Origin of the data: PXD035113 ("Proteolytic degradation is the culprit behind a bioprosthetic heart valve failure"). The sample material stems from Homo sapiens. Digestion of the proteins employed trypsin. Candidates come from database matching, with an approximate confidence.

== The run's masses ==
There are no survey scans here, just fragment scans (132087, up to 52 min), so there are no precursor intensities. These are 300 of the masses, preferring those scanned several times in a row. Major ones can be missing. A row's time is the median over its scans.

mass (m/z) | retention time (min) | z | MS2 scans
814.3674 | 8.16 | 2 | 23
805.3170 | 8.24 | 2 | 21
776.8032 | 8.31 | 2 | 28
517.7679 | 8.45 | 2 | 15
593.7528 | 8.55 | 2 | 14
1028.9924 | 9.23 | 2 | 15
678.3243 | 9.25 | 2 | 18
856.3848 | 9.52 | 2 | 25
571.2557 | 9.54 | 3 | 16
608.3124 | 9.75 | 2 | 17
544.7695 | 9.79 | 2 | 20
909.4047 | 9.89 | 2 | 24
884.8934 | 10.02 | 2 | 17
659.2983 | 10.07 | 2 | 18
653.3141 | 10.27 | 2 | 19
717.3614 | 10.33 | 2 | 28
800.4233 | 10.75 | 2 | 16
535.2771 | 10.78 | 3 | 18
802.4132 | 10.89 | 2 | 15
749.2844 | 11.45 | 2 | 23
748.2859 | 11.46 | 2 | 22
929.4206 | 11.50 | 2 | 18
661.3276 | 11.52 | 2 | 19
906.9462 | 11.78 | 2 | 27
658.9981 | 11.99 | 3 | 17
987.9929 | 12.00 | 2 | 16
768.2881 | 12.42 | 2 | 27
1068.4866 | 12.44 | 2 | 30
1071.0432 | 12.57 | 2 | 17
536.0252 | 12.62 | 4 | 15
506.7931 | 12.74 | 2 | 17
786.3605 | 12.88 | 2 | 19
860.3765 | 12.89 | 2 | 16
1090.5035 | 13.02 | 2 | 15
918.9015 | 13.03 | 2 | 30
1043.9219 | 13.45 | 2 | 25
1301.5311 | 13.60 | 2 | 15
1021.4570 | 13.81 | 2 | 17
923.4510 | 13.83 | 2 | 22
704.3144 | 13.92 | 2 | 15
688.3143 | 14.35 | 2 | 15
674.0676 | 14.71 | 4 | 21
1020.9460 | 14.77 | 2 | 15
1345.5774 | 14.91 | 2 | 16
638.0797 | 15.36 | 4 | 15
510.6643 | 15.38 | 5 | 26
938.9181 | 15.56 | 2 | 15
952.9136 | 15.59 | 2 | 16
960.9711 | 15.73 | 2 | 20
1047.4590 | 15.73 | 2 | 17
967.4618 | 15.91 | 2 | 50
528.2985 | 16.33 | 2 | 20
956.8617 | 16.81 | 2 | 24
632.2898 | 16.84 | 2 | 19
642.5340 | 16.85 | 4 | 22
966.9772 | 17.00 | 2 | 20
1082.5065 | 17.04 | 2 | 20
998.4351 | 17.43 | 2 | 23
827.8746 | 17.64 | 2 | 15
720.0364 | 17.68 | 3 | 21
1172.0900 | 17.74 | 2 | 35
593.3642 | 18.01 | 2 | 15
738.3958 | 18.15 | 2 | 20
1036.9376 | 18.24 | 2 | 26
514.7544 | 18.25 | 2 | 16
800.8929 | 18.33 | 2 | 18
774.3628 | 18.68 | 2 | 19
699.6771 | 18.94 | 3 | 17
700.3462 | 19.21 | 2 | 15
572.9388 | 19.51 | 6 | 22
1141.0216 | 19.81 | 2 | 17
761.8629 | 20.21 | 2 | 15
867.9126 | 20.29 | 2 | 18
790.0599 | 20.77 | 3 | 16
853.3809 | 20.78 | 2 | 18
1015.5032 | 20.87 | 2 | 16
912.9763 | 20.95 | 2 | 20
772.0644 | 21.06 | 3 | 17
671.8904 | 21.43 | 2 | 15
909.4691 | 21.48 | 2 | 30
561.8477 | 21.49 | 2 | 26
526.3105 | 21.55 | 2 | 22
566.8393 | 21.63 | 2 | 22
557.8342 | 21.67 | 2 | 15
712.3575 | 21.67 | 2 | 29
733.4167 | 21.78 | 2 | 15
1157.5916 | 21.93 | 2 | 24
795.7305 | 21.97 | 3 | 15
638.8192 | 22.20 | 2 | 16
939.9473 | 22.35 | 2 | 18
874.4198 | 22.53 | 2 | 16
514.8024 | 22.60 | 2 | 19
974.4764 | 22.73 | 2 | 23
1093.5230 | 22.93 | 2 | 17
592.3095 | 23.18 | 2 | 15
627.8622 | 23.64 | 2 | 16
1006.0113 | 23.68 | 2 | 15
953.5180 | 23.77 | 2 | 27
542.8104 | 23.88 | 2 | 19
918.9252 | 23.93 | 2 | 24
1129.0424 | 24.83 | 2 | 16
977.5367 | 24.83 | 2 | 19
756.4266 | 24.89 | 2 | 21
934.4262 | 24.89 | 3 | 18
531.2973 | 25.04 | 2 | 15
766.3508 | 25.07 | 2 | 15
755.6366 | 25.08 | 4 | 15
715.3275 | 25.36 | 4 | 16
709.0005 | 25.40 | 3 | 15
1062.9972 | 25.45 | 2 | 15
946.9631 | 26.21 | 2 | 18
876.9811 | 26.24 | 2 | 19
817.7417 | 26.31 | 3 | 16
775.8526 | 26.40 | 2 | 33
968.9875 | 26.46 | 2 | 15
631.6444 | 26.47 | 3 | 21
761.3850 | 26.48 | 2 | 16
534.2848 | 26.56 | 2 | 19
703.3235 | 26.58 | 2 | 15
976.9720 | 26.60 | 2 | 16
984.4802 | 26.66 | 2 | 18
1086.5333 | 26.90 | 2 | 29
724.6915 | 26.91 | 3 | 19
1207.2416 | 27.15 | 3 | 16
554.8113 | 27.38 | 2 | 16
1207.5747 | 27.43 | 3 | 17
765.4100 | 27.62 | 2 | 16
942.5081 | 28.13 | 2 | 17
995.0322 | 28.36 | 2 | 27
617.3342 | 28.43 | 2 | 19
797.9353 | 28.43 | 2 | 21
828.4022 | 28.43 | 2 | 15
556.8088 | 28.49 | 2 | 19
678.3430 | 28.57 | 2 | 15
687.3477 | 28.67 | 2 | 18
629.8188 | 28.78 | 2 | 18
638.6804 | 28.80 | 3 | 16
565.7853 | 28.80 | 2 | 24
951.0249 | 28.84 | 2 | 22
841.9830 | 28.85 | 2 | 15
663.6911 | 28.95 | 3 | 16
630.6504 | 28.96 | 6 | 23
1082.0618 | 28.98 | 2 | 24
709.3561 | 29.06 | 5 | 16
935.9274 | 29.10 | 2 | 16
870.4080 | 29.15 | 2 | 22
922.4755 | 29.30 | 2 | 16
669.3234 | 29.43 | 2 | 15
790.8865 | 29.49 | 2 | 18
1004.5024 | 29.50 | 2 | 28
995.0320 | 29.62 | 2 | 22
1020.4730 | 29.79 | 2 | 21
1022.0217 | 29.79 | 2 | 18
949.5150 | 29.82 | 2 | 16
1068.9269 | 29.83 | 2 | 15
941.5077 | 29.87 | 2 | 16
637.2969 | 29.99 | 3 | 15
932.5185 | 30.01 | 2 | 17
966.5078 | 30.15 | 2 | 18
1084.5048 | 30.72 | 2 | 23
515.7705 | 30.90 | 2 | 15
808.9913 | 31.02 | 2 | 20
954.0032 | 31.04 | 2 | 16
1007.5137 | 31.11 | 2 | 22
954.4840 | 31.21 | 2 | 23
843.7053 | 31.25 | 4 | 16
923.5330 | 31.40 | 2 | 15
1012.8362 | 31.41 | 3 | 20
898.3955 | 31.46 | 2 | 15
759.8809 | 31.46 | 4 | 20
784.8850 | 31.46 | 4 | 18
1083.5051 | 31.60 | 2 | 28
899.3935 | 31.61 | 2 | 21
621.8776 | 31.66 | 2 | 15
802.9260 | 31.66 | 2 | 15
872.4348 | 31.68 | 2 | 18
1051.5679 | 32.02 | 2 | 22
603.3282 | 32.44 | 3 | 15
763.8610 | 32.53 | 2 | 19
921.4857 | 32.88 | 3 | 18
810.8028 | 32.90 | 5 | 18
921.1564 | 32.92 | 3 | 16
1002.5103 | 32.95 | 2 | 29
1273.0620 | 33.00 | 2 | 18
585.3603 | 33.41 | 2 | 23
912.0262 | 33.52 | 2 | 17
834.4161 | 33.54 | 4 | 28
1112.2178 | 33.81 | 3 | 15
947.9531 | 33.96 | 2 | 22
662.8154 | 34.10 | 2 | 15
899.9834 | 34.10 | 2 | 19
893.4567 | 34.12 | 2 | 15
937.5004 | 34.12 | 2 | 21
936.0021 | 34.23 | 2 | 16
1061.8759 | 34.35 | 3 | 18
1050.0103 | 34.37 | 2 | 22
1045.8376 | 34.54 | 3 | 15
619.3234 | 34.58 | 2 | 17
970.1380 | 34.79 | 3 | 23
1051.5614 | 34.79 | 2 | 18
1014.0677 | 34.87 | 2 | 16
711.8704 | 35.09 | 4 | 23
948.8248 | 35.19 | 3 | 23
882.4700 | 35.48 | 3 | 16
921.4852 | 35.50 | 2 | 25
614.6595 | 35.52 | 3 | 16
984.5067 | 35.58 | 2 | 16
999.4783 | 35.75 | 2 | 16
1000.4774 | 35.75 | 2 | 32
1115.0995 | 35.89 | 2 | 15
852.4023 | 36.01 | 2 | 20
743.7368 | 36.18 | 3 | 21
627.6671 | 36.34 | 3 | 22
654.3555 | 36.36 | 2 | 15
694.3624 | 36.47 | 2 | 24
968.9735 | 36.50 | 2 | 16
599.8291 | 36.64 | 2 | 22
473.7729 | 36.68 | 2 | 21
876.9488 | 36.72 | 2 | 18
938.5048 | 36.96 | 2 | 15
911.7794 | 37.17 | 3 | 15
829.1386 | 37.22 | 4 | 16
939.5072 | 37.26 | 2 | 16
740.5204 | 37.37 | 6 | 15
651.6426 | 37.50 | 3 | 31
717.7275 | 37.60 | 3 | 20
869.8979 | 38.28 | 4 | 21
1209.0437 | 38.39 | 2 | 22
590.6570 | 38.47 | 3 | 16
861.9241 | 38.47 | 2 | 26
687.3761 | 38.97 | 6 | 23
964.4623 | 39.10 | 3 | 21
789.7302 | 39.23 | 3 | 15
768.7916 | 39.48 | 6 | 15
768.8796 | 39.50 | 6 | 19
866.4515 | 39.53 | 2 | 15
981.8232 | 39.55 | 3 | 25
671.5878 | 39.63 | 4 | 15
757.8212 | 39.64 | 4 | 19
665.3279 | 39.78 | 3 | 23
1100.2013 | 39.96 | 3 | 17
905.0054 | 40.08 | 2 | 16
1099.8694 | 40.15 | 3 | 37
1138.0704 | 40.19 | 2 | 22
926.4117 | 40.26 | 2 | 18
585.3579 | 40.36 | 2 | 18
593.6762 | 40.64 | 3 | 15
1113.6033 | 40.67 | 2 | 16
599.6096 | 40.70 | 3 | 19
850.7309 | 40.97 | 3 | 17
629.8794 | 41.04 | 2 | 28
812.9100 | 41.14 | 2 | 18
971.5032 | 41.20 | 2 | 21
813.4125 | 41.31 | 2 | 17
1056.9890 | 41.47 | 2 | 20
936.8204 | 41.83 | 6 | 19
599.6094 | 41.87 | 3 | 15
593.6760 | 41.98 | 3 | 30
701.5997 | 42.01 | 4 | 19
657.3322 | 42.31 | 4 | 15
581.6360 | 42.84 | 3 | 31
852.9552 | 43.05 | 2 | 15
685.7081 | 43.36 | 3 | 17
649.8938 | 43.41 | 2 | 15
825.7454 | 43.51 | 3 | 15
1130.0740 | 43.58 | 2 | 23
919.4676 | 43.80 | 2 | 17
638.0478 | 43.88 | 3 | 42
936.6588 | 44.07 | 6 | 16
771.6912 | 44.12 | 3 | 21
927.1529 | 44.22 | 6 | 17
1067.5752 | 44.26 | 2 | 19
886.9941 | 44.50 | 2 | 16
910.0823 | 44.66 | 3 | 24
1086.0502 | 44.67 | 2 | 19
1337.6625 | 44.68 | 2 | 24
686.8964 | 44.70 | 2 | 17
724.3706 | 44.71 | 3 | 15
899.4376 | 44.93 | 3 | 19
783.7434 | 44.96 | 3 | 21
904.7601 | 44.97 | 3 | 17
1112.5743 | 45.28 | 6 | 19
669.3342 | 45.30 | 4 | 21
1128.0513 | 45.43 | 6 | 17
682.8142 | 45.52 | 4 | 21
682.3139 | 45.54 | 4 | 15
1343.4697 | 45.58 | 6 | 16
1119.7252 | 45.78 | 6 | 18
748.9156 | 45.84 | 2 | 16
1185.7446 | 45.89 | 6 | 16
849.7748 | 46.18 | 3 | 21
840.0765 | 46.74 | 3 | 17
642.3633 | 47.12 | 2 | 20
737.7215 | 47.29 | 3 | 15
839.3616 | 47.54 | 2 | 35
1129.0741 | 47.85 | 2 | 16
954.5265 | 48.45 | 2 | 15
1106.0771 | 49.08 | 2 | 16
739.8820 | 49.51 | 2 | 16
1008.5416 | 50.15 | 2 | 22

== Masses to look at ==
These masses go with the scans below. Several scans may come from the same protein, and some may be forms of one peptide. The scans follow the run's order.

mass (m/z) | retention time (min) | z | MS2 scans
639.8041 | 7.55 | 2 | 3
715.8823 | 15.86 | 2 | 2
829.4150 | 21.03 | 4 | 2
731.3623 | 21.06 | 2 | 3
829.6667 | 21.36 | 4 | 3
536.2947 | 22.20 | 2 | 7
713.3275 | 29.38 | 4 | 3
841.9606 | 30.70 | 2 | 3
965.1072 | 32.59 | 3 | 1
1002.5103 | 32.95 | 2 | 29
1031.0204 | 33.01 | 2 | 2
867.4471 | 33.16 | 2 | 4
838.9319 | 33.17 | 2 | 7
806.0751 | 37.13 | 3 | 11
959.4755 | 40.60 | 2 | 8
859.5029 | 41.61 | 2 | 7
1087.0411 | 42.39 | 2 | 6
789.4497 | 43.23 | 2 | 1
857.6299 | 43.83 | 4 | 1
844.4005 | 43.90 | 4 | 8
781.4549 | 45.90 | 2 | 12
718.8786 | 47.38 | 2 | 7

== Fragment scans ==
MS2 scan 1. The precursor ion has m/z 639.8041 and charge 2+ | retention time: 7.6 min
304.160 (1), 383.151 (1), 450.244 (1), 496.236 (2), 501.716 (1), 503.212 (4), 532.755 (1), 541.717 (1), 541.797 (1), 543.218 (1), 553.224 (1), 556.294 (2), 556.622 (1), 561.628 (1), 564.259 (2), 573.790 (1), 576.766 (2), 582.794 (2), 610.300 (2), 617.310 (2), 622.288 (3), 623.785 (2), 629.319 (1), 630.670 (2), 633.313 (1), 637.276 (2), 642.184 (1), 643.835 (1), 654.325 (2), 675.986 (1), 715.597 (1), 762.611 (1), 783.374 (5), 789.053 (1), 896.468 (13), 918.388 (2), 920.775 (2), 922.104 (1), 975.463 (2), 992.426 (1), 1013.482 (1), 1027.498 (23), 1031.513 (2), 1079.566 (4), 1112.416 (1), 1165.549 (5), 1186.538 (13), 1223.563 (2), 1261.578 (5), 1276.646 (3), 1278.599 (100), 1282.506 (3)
Best candidate: (cam)-GHMLENHVER
Chance of being right: 0.55
Runners-up: GH(cam)MLENHVER 0.30; something else 0.15
Too few site-determining ions to place the modification firmly.
Marked peaks for the leading candidate:
1278.599,parent
1027.498,y8
896.468,y7
783.374,y6
654.325,y5
496.236,b4
582.794,y9(2+)
975.463,b8
304.160,y2
383.151,b3

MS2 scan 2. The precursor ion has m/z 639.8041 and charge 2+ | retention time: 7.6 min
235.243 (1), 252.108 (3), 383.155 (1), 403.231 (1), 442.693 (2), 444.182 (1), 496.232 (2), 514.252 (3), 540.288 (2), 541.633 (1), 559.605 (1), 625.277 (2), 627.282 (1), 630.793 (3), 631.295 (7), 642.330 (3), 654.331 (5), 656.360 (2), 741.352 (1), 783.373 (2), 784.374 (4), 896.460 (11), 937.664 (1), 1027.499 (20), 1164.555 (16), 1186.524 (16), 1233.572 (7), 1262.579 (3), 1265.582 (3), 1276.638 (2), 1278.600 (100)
Best candidate: GH(cam)MLENHVER
Chance of being right: 0.45
Runners-up: (cam)-GHMLENHVER 0.40; something else 0.15
Too few site-determining ions to place the modification firmly.
Marked peaks for the leading candidate:
1278.600,parent
1027.499,y8
896.460,y7
631.295,parent-NH3(2+)
654.331,y5
630.793,parent-H2O(2+)
514.252,y8(2+)
252.108,b2
496.232,b4
540.288,y4
783.373,y6
625.277,b5
383.155,b3
403.231,y3

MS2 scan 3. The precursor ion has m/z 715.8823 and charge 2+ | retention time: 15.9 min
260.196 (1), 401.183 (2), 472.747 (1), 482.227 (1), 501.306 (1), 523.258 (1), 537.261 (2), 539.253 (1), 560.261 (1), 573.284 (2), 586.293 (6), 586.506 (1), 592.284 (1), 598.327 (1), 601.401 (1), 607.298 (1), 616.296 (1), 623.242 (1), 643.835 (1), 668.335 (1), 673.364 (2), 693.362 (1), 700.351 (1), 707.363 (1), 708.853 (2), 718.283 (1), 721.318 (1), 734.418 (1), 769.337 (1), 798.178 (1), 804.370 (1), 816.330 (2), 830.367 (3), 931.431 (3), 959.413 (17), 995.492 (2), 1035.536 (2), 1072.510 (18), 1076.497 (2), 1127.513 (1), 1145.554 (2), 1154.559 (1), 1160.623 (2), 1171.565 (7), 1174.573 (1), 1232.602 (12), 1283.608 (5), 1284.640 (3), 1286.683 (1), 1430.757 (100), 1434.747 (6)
Best candidate: RNHMQYEIVIK
Chance of being right: 0.99
Runners-up: nothing close
Marked peaks:
1430.757,parent
1072.510,b8
959.413,b7
1171.565,b9
586.293,b9(2+)
830.367,b6
1284.640,b10
1160.623,y9
539.253,b4
707.363,parent-NH3(2+)
1154.559,b9-NH3
260.196,y2
601.401,y5

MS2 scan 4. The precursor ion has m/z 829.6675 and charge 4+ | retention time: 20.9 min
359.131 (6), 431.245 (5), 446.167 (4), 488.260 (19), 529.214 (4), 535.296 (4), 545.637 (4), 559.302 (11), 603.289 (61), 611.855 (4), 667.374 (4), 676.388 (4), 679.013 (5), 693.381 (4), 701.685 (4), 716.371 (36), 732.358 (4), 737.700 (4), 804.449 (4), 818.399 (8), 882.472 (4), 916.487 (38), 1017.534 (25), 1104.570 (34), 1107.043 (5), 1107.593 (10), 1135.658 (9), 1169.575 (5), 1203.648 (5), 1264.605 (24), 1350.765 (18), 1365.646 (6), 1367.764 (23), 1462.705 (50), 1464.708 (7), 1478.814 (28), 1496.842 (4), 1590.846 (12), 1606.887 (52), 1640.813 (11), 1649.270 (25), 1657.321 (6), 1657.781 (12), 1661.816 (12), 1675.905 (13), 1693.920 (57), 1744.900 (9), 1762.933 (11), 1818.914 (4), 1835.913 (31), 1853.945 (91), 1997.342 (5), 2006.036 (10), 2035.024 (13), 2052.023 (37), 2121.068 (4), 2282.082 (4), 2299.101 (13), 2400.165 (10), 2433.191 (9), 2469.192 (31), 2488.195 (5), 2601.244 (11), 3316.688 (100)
Best candidate: KGHVLFRPTVSQQQSC(cam)PTC(cam)STSLLN(deam)GHFK
Chance of being right: 0.99
Runners-up: nothing close
Marked peaks:
1853.945,b16
603.289,y5
1693.920,b15
1606.887,b14
1462.705,y13
916.487,y8
2052.023,b18
716.371,y6
1104.570,y10
1835.913,b16-H2O
2469.192,b22-H2O
1478.814,b13
1017.534,y9
1264.605,y11
488.260,y4
1350.765,b12
2299.101,b20
2035.024,b18-NH3
1675.905,b15-H2O
2400.165,b21
1135.658,b10
1365.646,y12
431.245,y3
667.374,b12-NH3(2+)
2282.082,b20-NH3
446.167,int SC(cam)PT
611.855,b11(2+)

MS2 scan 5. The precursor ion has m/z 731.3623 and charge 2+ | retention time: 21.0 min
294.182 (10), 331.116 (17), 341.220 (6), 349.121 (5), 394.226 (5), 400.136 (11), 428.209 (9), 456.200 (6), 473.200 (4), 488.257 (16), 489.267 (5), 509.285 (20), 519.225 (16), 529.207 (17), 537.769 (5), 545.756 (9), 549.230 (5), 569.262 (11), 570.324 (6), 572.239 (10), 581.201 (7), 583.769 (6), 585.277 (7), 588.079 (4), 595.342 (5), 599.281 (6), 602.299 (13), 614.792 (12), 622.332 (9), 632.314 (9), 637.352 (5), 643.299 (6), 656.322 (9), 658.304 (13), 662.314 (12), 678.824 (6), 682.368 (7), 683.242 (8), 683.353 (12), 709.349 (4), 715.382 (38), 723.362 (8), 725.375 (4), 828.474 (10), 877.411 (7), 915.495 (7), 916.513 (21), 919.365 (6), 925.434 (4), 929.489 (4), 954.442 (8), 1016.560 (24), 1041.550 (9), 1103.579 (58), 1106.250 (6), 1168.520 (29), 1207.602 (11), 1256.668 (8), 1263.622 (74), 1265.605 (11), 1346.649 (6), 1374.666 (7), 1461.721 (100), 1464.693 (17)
Best candidate: PTC(cam)STSLLNGHFK
Chance of being right: 0.99
Runners-up: nothing close
Marked peaks:
1263.622,y11
1103.579,y10
715.382,y6
1168.520,b11
1016.560,y9
529.207,b5-H2O
488.257,y4
658.304,b12(2+)
602.299,y5
294.182,y2
828.474,y7
632.314,y11(2+)
585.277,y5-NH3
915.495,y8
1346.649,y12-H2O
456.200,int NGHF

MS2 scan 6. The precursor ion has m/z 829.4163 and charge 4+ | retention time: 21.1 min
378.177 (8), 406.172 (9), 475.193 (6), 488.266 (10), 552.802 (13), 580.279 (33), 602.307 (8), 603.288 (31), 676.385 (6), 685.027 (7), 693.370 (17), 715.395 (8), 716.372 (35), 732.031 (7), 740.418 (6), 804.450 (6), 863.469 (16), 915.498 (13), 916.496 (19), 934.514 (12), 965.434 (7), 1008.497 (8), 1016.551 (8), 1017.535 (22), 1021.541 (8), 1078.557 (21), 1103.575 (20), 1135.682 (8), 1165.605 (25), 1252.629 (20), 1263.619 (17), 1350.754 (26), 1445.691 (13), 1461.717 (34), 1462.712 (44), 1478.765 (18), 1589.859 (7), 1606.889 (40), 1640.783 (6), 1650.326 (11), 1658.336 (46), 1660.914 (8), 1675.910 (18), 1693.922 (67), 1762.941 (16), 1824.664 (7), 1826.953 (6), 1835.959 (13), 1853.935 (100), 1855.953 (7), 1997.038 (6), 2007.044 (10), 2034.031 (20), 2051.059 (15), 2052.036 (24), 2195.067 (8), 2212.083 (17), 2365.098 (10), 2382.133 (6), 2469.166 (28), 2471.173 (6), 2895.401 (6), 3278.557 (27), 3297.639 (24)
Relative to scan 4, this peptide measures about 1.00 Da lighter. Recurring here: scan 4's b10, b12, b14, b15, b16, b18 and y4. Shifted by that mass: scan 4's y8 to 915.498, y9 to 1016.551, y10 to 1103.575, y11 to 1263.619, y13 to 1461.717.
Best candidate: KGHVLFRPTVSQQQSC(cam)PTC(cam)STSLLNGHFK
Chance of being right: 0.90
Runners-up: nothing close
Marked peaks:
1853.935,b16
1693.922,b15
1462.712,y13 13C
1606.889,b14
1461.717,y13
2469.166,b22-H2O
1350.754,b12
2052.036,b18
1017.535,b18-H2O(2+)
2034.031,b18-H2O
1103.575,y10
1675.910,b15-H2O
1263.619,y11
2212.083,b19
1835.959,b16-H2O
915.498,y8
488.266,y4
715.395,y6
1016.551,y9
602.307,y5
2195.067,b19-NH3
1135.682,b10
1589.859,b14-NH3
2382.133,b21-H2O

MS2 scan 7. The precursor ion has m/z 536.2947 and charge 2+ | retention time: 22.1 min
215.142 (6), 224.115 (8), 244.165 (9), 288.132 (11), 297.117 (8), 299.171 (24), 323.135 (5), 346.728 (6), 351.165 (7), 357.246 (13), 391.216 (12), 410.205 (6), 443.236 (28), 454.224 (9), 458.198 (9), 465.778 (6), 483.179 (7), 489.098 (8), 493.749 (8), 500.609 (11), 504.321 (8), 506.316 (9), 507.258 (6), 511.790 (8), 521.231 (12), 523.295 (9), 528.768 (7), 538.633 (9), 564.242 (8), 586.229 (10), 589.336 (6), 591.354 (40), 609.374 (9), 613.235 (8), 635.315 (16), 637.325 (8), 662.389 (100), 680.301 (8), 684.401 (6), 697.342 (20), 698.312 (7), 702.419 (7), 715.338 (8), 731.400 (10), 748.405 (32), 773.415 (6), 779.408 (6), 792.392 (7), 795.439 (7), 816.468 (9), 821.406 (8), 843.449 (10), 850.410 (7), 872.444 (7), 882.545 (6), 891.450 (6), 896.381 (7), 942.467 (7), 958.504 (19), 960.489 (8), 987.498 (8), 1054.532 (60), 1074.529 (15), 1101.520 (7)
Best candidate: LD(-h2o)AQASFLPK
Chance of being right: 0.85
Runners-up: something else 0.15
Marked peaks:
662.389,y6
591.354,y5
697.342,b7-H2O
958.504,y9
357.246,y3
244.165,y2
504.321,y4
715.338,b7
698.312,b7-NH3
773.415,y7-NH3
410.205,b4

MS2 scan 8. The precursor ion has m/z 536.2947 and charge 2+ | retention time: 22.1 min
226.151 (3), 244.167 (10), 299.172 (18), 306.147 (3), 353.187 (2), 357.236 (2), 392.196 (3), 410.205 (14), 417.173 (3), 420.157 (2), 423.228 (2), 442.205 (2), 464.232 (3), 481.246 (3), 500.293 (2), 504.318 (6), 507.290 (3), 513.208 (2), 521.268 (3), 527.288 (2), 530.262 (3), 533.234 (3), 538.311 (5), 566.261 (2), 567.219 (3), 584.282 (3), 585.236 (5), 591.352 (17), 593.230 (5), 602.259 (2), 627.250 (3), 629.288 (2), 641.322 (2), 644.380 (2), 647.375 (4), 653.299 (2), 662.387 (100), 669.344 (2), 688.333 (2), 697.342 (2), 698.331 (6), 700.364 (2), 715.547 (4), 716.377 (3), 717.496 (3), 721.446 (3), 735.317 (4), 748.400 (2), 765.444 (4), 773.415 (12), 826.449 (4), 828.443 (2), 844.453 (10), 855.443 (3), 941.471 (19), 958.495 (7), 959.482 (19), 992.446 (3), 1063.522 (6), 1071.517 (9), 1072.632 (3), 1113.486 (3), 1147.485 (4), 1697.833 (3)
Same precursor as scan 7 and at about the same time. Recurring here: that scan's b4, y2, y4, y5, y6 and y9.
Best candidate: LD(-h2o)AQASFLPK
Chance of being right: 0.85
Runners-up: something else 0.15
Marked peaks:
662.387,y6
941.471,y9-NH3
591.352,y5
410.205,b4
773.415,y7-NH3
244.167,y2
844.453,y8-NH3
958.495,y9
504.318,y4
481.246,b5
306.147,int ASF
392.196,b4-H2O
697.342,b7-H2O
644.380,y6-H2O
527.288,parent-H2O(2+)

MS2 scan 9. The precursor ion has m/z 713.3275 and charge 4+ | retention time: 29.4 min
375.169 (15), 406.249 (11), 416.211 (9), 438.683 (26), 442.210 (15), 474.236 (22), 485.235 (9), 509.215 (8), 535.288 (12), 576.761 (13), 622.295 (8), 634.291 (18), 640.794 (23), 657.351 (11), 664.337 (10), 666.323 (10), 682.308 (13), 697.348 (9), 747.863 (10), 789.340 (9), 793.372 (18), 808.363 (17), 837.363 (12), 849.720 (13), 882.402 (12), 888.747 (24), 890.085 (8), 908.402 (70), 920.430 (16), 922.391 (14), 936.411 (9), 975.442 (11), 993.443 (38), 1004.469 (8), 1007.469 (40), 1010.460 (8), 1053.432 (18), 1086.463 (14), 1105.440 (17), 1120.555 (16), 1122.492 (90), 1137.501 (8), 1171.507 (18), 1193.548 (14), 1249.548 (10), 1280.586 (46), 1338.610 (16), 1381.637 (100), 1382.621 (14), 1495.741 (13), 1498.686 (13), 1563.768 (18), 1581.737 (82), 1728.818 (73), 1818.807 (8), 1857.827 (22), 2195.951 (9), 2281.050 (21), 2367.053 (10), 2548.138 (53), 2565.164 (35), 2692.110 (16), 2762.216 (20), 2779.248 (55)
Best candidate: ADVQAHGEGQEFSITC(cam)LVDEEEMKK
Chance of being right: 0.99
Runners-up: nothing close
Marked peaks:
1381.637,y11
1122.492,b11
1581.737,y13
1728.818,y14
908.402,y7
2779.248,y24
2548.138,y22-NH3
1280.586,y10
1007.469,y8
993.443,b10
2565.164,y22
888.747,y23(3+)
640.794,y10(2+)
474.236,int TC(cam)LV
2762.216,y24-NH3
793.372,y6
1105.440,b11-NH3
808.363,b8
920.430,y15-H2O(2+)
1120.555,y9
375.169,int ITC(cam)
682.308,y11-H2O(2+)
535.288,y4
406.249,y3
747.863,y12(2+)
664.337,y5
485.235,b5
622.295,b6

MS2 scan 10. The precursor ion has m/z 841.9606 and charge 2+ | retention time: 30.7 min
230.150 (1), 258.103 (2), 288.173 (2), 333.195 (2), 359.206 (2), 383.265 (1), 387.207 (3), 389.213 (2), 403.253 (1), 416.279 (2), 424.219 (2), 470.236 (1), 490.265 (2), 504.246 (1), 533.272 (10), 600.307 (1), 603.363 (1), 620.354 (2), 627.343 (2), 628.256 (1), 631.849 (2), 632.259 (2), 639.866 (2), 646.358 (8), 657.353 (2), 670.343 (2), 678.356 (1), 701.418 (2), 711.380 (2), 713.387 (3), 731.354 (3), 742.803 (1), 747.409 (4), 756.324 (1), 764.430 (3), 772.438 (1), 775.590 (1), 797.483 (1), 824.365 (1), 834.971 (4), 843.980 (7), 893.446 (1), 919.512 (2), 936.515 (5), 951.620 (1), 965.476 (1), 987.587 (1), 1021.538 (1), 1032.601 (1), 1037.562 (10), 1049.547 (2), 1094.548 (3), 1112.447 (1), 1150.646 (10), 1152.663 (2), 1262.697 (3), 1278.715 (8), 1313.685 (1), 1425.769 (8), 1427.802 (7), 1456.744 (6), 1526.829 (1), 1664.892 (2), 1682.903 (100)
Best candidate: (cam)-VTFQLTYEEVLKR
Chance of being right: 0.85
Runners-up: something else 0.15
Marked peaks:
1682.903,parent
1037.562,y8
533.272,b4
1150.646,y9
1425.769,y11
646.358,b5
1278.715,y10
936.515,y7
747.409,b6
387.207,b3-H2O
713.387,y11(2+)
490.265,int TFQL
639.866,y10(2+)
893.446,b7-NH3
1526.829,y12
230.150,a2

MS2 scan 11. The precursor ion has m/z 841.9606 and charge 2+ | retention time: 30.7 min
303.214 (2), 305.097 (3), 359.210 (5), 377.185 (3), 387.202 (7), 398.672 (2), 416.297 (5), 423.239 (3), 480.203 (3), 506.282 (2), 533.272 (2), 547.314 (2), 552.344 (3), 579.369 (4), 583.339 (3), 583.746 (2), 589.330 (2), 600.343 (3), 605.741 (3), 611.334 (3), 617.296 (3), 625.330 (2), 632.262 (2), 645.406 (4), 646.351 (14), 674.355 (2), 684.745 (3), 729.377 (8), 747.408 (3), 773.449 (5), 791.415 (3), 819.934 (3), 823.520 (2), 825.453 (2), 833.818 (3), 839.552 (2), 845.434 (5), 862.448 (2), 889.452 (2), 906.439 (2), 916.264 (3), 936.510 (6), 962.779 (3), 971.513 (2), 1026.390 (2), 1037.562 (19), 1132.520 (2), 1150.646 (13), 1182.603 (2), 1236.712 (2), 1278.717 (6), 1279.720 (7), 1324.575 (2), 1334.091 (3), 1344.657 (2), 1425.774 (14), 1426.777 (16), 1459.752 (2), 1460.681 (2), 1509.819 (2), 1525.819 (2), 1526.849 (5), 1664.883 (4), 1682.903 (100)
The same precursor as scan 10 and at about the same time. The peaks in common include scan 10's b4, b5, b6, y7, y8, y9, y10 and y11.
Best candidate: (cam)-VTFQLTYEEVLKR
Chance of being right: 0.70
Runners-up: something else 0.30
Marked peaks:
1682.903,parent
1037.562,y8
1426.777,y11 13C
1425.774,y11
646.351,b5
1150.646,y9
1279.720,y10 13C
387.202,b3-H2O
936.510,y7
1278.717,y10
773.449,y6
416.297,y3
747.408,b6
377.185,int TFQ
533.272,b4
303.214,y2
1509.819,y12-NH3

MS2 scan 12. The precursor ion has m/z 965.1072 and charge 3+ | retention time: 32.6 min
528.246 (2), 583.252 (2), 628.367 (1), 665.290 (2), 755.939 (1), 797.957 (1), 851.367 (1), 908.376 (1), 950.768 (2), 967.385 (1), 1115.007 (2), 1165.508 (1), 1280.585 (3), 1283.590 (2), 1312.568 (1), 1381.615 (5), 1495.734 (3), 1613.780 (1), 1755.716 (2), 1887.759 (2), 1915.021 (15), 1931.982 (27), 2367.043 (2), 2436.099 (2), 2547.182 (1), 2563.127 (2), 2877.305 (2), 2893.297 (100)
Best candidate: (carb)-ADVQAHGEGQEFSITC(cam)LVDEEEMKK
Chance of being right: 0.35
Runners-up: something else 0.65
Marked peaks:
2893.297,parent
1381.615,y11
1280.585,y10
583.252,b11(2+)
665.290,b6
1115.007,y19(2+)
528.246,b5
1755.716,b16-H2O
908.376,b9
1165.508,b11
1312.568,b12
2547.182,y22-H2O
851.367,b8

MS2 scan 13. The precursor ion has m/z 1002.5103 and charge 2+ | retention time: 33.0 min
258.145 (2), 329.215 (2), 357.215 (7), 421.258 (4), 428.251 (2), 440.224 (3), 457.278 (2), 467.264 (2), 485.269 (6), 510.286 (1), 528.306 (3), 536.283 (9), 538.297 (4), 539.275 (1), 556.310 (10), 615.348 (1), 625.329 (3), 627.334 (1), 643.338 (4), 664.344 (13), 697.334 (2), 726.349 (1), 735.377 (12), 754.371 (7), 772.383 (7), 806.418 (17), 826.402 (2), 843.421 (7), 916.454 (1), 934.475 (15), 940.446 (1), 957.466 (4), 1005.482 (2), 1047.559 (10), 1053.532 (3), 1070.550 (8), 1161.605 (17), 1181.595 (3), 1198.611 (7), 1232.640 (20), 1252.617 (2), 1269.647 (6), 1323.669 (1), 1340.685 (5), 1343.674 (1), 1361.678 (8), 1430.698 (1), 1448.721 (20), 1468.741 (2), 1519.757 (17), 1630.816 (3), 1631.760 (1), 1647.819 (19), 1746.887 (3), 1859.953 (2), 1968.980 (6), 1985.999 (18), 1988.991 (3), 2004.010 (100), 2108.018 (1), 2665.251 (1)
Best candidate: GSLVQASEANLQAAQDFVR
Chance of being right: 0.99
Runners-up: nothing close
Marked peaks:
2004.010,parent
1448.721,y13
1232.640,y11
1647.819,y15
806.418,y7
1519.757,y14
1161.605,y10
934.475,y8
664.344,y5
735.377,y6
1047.559,y9
556.310,b6
536.283,y4
1070.550,b11
1361.678,y12
754.371,b8-H2O
843.421,b9
1198.611,b12
357.215,b4
772.383,b8
1269.647,b13
485.269,b5
1340.685,b14
957.466,b10
538.297,b6-H2O
643.338,b7
421.258,y3
625.329,b7-H2O
1053.532,b11-NH3
1746.887,y16
1181.595,b12-NH3
1252.617,b13-NH3
1859.953,y17
428.251,int SLVQ
457.278,a5
826.402,b9-NH3
1468.741,b15
467.264,b5-H2O
258.145,b3
615.348,a7
1323.669,b14-NH3
1343.674,y12-H2O
1430.698,y13-H2O
940.446,b10-NH3

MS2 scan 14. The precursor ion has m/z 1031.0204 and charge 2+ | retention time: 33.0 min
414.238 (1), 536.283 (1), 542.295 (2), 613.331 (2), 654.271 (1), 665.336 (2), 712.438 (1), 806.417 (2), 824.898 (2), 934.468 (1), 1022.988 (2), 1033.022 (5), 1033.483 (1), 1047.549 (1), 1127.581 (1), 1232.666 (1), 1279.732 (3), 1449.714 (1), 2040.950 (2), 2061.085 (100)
Best candidate: (cam)-GSLVQASEANLQAAQDFVR
Chance of being right: 0.35
Runners-up: something else 0.65
Marked peaks:
542.295,b5
613.331,b6
806.417,y7
934.468,y8
536.283,y4
1127.581,b11
1047.549,y9
414.238,b4

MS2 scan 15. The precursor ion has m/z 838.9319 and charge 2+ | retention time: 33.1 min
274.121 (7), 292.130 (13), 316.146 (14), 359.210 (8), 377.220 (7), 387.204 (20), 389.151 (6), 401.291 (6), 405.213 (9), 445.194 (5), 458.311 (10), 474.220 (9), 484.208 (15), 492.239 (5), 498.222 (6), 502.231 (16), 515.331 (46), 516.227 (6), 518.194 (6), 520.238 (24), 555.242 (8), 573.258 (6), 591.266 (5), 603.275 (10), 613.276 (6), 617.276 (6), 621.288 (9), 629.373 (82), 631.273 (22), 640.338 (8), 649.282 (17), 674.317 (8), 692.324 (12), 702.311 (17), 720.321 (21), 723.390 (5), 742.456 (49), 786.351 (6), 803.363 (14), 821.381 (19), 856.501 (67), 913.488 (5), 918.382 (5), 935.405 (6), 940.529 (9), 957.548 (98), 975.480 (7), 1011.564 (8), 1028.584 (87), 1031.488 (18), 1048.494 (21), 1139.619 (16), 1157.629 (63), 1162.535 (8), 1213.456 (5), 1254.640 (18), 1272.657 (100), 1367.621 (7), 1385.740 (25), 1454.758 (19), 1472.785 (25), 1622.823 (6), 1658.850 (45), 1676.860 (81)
Best candidate: GFSLDEATNLNGGLLR
Chance of being right: 0.99
Runners-up: nothing close
Marked peaks:
1272.657,y12
957.548,y9
1028.584,y10
629.373,y6
1676.860,parent
856.501,y8
1157.629,y11
742.456,y7
515.331,y5
1385.740,y13
1472.785,y14
520.238,b5
631.273,b6-H2O
720.321,b7
1048.494,b10
387.204,b4-H2O
1454.758,y14-H2O
1254.640,y12-H2O
649.282,b6
702.311,b7-H2O
502.231,b5-H2O
1139.619,y11-H2O
803.363,b8-H2O
292.130,b3
692.324,a7
458.311,y4
621.288,a6
940.529,y9-NH3
405.213,b4
1011.564,y10-NH3
1162.535,b11
377.220,a4
274.121,b3-H2O
401.291,y3
935.405,b9
445.194,int SLDE
918.382,b9-NH3

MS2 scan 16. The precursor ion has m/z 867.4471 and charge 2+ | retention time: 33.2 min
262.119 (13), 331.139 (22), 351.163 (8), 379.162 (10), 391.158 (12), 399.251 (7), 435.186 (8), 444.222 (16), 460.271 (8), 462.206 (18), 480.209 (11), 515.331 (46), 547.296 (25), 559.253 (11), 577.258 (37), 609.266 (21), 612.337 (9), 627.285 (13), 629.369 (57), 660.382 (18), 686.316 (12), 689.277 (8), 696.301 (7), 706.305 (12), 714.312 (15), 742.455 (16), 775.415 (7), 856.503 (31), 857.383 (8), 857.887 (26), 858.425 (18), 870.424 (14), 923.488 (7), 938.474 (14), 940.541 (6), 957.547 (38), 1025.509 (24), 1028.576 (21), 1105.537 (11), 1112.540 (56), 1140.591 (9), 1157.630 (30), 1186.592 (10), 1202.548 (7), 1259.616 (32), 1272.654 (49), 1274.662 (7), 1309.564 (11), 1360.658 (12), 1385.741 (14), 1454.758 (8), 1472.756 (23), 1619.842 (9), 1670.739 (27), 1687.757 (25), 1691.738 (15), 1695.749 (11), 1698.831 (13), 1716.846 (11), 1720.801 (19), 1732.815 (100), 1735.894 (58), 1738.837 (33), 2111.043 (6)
Against scan 15, the neutral mass is about 57.03 Da heavier. The peaks in common include scan 15's y7, y8, y9, y10, y11, y12, y13 and y14. Shifted by that mass: scan 15's b5 to 577.258, b6 to 706.305.
Best candidate: (cam)-GFSLDEATNLNGGLLR
Chance of being right: 0.85
Runners-up: something else 0.15
Marked peaks:
629.369,y6
1272.654,y12
515.331,y5
957.547,y9
577.258,b5
856.503,y8
1157.630,y11
1472.756,y14
331.139,b3-H2O
1028.576,y10
742.455,y7
444.222,b4-H2O
1385.741,y13
262.119,b2
706.305,b6
559.253,b5-H2O
1140.591,y11-NH3
1619.842,y15
1454.758,y14-H2O

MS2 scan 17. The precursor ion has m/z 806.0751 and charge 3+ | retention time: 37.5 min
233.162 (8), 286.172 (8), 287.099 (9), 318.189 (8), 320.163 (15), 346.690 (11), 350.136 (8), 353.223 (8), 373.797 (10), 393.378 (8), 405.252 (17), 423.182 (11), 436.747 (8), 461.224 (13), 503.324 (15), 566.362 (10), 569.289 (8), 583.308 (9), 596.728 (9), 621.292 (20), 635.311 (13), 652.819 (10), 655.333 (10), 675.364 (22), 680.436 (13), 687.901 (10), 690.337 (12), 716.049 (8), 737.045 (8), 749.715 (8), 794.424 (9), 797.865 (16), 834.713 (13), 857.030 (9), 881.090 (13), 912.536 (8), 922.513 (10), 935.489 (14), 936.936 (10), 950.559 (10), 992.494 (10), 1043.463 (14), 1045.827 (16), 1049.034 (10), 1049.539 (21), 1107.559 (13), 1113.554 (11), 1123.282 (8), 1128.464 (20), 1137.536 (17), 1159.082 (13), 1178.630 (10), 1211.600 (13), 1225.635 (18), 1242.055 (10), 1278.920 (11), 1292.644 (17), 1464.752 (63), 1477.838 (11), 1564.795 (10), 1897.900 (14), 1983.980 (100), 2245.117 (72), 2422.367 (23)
Best candidate: TAFISDFAVTADGNAFIGDIKDK
Chance of being right: 0.90
Runners-up: nothing close
Marked peaks:
1983.980,y19
1464.752,y14
675.364,y6
1049.539,y20(2+) 13C
1292.644,y12
503.324,y4
320.163,b3
635.311,b6
1113.554,y21-H2O(2+)
992.494,y19(2+)
1049.034,y20(2+)
287.099,int DGN
350.136,int SDF

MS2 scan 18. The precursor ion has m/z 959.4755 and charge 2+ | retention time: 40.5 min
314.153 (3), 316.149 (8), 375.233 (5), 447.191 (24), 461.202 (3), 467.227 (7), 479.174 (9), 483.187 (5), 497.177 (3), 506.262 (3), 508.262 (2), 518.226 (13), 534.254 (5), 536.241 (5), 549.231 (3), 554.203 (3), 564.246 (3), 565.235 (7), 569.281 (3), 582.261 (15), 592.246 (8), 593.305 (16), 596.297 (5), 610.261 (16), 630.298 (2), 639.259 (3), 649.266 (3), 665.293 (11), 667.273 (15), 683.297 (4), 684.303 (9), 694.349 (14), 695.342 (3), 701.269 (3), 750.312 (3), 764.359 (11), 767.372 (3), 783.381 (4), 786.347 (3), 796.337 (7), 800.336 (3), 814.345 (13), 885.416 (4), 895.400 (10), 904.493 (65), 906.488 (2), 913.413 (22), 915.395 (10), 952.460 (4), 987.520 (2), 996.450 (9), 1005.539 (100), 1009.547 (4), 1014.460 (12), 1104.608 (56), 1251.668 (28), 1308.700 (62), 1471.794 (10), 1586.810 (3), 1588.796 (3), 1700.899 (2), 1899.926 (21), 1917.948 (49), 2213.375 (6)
Best candidate: MSLDYGFVTPLTSMSIR
Chance of being right: 0.99
Runners-up: nothing close
Marked peaks:
1005.539,y9
904.493,y8
1308.700,y12
1104.608,y10
1917.948,parent
1251.668,y11
447.191,b4
913.413,b8
610.261,b5
593.305,y5
582.261,a5
667.273,b6
694.349,y6
814.345,b7
1014.460,b9
895.400,b8-H2O
996.450,b9-H2O
592.246,b5-H2O
316.149,int SLD
467.227,int YGFV
796.337,b7-H2O
375.233,y3
483.187,int DYGF
885.416,a8
649.266,b6-H2O
786.347,a7
314.153,b3-H2O
987.520,y9-H2O

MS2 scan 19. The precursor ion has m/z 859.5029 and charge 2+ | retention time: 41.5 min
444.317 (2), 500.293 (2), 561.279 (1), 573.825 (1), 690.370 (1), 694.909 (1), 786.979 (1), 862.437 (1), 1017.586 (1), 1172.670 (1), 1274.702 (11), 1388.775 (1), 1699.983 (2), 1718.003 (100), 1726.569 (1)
Best candidate: RLWAYLTIQELLAK
Chance of being right: 0.60
Runners-up: something else 0.40
Marked peaks:
1718.003,parent
1274.702,b10
500.293,b8-H2O(2+)
444.317,y4
1017.586,b8
690.370,b5

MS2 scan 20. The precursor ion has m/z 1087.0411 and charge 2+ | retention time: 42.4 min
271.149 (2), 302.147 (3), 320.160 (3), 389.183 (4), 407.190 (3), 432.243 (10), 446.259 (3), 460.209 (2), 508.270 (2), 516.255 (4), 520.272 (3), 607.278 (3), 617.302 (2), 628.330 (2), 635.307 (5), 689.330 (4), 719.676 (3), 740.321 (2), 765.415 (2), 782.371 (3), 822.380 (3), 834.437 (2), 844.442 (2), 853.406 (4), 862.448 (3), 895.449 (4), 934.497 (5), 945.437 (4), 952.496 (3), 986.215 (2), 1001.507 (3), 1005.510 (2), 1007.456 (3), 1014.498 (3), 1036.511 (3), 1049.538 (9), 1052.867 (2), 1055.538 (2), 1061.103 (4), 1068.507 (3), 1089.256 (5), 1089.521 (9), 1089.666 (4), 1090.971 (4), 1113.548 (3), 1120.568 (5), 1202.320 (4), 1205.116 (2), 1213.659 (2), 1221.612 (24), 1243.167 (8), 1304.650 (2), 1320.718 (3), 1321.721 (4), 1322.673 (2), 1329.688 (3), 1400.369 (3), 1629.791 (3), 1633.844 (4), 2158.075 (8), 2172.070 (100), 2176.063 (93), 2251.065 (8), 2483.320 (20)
Relative to scan 17, this peptide measures about 243.14 Da lighter. Recurring here: scan 17's b3 and b6. Shifted by that mass: that scan's y14 to 1221.612 (y12 here).
Best candidate: TAFISDFAVTADGNAFIGDIK
Chance of being right: 0.95
Runners-up: TAFSIDFAVTADGNAFIGDIK 0.05
The peaks leave doubt about the order of one residue pair.
Marked peaks for the leading candidate:
1221.612,y12
432.243,y4
1049.538,y10
635.307,b6
1120.568,y11
934.497,y9
853.406,b8
516.255,y10-H2O(2+)
520.272,b5
782.371,b7
320.160,b3
302.147,b3-H2O
952.496,b9
1036.511,y20(2+)
617.302,b6-H2O

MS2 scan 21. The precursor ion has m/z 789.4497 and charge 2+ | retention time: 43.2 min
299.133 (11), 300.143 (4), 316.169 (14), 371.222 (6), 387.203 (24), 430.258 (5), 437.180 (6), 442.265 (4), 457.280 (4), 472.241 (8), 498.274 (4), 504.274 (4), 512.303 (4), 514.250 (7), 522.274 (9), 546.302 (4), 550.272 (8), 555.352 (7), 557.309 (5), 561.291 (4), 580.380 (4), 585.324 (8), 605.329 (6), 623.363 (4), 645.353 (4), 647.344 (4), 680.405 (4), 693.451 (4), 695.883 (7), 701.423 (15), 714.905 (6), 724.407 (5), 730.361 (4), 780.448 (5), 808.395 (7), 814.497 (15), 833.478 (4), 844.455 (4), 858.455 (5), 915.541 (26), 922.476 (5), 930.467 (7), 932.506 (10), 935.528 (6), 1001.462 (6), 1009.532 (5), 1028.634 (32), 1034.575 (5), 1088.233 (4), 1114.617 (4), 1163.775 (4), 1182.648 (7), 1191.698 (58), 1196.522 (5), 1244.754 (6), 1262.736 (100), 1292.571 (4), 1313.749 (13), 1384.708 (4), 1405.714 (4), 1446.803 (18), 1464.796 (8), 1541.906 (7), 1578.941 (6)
Best candidate: LW(ox)AYLTIQELLAK
Chance of being right: 0.90
Runners-up: nothing close
Marked peaks:
1262.736,y11
1191.698,y10
1028.634,y9
915.541,y8
387.203,b3
1446.803,y12-H2O
701.423,y6
814.497,y7
316.169,b2
522.274,a4
472.241,int TIQE
1464.796,y12
550.272,b4
555.352,y5-H2O
437.180,int W(ox)AY
724.407,y12-NH3(2+)
780.448,parent-H2O(2+)
623.363,y11-NH3(2+)

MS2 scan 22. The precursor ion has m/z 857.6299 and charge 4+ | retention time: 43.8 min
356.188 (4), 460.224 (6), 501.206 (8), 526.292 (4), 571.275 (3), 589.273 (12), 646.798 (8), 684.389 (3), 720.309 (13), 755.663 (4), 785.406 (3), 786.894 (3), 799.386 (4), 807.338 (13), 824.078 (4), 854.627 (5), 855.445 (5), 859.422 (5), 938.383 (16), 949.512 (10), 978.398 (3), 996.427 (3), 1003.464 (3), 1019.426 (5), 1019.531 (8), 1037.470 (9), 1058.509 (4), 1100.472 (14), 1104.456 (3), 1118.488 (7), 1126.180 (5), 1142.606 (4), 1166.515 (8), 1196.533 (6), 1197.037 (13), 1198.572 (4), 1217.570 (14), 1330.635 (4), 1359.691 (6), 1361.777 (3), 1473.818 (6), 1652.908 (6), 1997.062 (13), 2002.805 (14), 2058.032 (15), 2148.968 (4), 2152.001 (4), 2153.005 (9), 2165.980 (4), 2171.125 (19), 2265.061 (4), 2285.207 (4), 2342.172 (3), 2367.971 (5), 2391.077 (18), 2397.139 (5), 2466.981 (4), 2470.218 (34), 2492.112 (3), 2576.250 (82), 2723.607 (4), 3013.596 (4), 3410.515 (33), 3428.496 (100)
Best candidate: GRFPLYNLGFGHNVDFNFLEVMSMENNGR with an iron(III) ion in place of three protons (+52.911 Da); the site is not settled
Chance of being right: 0.40
Runners-up: something else 0.60
Marked peaks:
2391.077,b20
938.383,y8
807.338,y7
720.309,y6
589.273,y5
1037.470,y9
1166.515,y10
460.224,y4
1359.691,b12
1019.426,y9-H2O
2466.981,y21
2148.968,b18
786.894,b14(2+)

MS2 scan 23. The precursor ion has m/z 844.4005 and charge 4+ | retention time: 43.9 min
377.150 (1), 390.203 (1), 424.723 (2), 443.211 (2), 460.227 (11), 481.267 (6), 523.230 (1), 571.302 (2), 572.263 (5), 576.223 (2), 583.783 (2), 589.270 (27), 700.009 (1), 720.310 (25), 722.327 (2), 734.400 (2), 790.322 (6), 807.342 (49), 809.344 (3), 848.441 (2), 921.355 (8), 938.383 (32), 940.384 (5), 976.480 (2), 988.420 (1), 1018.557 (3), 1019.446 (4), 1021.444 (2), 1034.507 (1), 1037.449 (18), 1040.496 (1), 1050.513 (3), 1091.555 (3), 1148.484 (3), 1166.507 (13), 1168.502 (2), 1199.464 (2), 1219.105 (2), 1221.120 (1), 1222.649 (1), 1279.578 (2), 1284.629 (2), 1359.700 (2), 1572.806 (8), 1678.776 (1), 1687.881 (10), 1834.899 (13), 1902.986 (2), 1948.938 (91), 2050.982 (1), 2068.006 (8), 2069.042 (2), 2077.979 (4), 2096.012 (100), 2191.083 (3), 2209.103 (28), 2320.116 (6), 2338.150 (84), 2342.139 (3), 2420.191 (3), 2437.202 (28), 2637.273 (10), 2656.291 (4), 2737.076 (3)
Best candidate: GRFPLYNLGFGHNVDFNFLEVMSMENNGR
Chance of being right: 0.99
Runners-up: nothing close
Marked peaks:
2096.012,b18
1948.938,b17
2338.150,b20
807.342,y7
938.383,y8
2209.103,b19
2437.202,b21
589.270,y5
720.310,y6
1037.449,y9
1834.899,b16
460.227,y4
2637.273,b23-H2O
921.355,y8-NH3
1572.806,b14
790.322,y7-NH3
2320.116,b20-H2O
481.267,b8(2+)
1019.446,y9-H2O
1148.484,y10-H2O
2191.083,b19-H2O
2420.191,b21-NH3
1018.557,b9
1219.105,b21(2+)
424.723,b7(2+)
848.441,b7
1359.700,b12
1279.578,y11
734.400,b6
1284.629,b22(2+)
390.203,int FLE
1222.649,b11

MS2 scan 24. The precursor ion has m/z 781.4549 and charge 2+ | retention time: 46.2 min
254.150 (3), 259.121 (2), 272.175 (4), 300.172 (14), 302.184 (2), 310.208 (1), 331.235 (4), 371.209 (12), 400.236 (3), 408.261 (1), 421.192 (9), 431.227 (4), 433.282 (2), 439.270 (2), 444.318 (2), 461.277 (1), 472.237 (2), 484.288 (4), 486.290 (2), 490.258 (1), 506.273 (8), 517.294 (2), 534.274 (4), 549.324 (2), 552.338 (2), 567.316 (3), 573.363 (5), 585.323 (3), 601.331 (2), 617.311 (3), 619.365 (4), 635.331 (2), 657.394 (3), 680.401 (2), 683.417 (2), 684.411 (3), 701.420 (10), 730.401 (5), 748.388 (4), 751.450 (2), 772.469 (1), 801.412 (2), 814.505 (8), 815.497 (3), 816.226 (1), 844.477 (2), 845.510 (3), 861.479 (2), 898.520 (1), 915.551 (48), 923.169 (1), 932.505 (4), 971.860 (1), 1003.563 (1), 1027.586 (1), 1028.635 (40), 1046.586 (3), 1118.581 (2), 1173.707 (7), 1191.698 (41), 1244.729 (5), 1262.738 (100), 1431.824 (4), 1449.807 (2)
Compared with scan 21, this peptide measures about 15.99 Da lighter. Shared peaks include scan 21's y6, y7, y8, y9, y10 and y11. Shifted by that mass: that scan's b2 to 300.172, b3 to 371.209, b4 to 534.274.
Best candidate: LWAYLTIQELLAK
Chance of being right: 0.99
Runners-up: nothing close
Marked peaks:
1262.738,y11
915.551,y8
1191.698,y10
1028.635,y9
300.172,b2
371.209,b3
701.420,y6
814.505,y7
506.273,a4
730.401,b6-H2O
573.363,y5
1244.729,y11-H2O
331.235,y3
272.175,a2
534.274,b4
444.318,y4
861.479,b7
1118.581,b9
472.237,int TIQE
683.417,y6-H2O
898.520,y8-NH3

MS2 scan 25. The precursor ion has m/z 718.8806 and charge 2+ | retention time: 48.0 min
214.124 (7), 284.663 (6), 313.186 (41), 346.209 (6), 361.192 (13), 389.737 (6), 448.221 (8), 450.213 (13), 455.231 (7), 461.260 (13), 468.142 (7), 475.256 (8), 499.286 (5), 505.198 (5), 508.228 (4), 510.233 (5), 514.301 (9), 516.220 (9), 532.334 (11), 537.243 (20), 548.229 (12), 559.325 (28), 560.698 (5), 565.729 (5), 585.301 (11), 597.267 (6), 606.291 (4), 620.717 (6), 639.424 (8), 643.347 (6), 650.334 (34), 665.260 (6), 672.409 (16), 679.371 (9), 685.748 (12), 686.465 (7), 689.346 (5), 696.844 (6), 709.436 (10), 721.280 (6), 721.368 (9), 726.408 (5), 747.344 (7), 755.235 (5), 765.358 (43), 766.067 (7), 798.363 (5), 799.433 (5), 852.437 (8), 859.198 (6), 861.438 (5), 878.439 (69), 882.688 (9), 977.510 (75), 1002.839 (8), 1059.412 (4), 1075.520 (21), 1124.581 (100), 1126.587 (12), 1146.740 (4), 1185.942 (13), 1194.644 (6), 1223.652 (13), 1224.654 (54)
Best candidate: NVVFVIDISGSMR
Chance of being right: 0.99
Runners-up: nothing close
Marked peaks:
1124.581,y10
977.510,y9
878.439,y8
765.358,y7
313.186,b3
650.334,y6
559.325,b5
537.243,y5
672.409,b6
1223.652,y11
450.213,y4
475.256,int FVID
747.344,y7-H2O

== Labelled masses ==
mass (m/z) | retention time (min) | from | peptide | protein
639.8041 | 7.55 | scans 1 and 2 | (cam)-GHMLENHVER (site uncertain) | ITIH1
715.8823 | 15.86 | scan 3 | RNHMQYEIVIK | ITIH1
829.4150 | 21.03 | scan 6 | KGHVLFRPTVSQQQSC(cam)PTC(cam)STSLLNGHFK | ITIH1
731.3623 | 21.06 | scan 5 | PTC(cam)STSLLNGHFK | ITIH1
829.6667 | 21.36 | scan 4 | KGHVLFRPTVSQQQSC(cam)PTC(cam)STSLLN(deam)GHFK | ITIH1
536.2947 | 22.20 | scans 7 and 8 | LD(-h2o)AQASFLPK | ITIH1
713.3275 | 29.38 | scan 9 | ADVQAHGEGQEFSITC(cam)LVDEEEMKK | ITIH1
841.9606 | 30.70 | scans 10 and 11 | (cam)-VTFQLTYEEVLKR | ITIH1
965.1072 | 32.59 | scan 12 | (carb)-ADVQAHGEGQEFSITC(cam)LVDEEEMKK (only a guess) | ITIH1, if the peptide is right
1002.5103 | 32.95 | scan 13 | GSLVQASEANLQAAQDFVR | ITIH1
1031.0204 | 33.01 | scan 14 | (cam)-GSLVQASEANLQAAQDFVR (only a guess) | ITIH1, if the peptide is right
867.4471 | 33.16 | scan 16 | (cam)-GFSLDEATNLNGGLLR | ITIH1
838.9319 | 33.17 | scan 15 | GFSLDEATNLNGGLLR | ITIH1
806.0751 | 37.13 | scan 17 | TAFISDFAVTADGNAFIGDIKDK | ITIH1
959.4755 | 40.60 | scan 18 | MSLDYGFVTPLTSMSIR | ITIH1
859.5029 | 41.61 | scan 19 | RLWAYLTIQELLAK (uncertain) | ITIH1, if the peptide is right
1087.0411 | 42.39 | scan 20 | TAFISDFAVTADGNAFIGDIK | ITIH1
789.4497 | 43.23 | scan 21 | LW(ox)AYLTIQELLAK | ITIH1
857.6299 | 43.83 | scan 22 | GRFPLYNLGFGHNVDFNFLEVMSMENNGR plus an iron(III) ion in place of three protons (+52.911 Da), site not determined (only a guess) | ITIH1, if the peptide is right
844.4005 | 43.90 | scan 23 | GRFPLYNLGFGHNVDFNFLEVMSMENNGR | ITIH1
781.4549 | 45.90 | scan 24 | LWAYLTIQELLAK | ITIH1
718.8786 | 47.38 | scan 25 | NVVFVIDISGSMR | ITIH1

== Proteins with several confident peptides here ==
- Scans 1, 2, 3, 4, 5, 6, 7, 8, 9, 10, 13, 15, 16, 17, 18, 20, 21, 23, 24 and 25: 15 peptides of Inter-alpha-trypsin inhibitor heavy chain H1 (ITIH1, P19827). These scans cover residues 94-116, 158-180, 205-214, 229-257, 292-304, 342-376, 426-454, 525-549, 555-577 and 596-612 of its 911 residues. Scans 11, 12, 14, 19 and 22 may belong here too.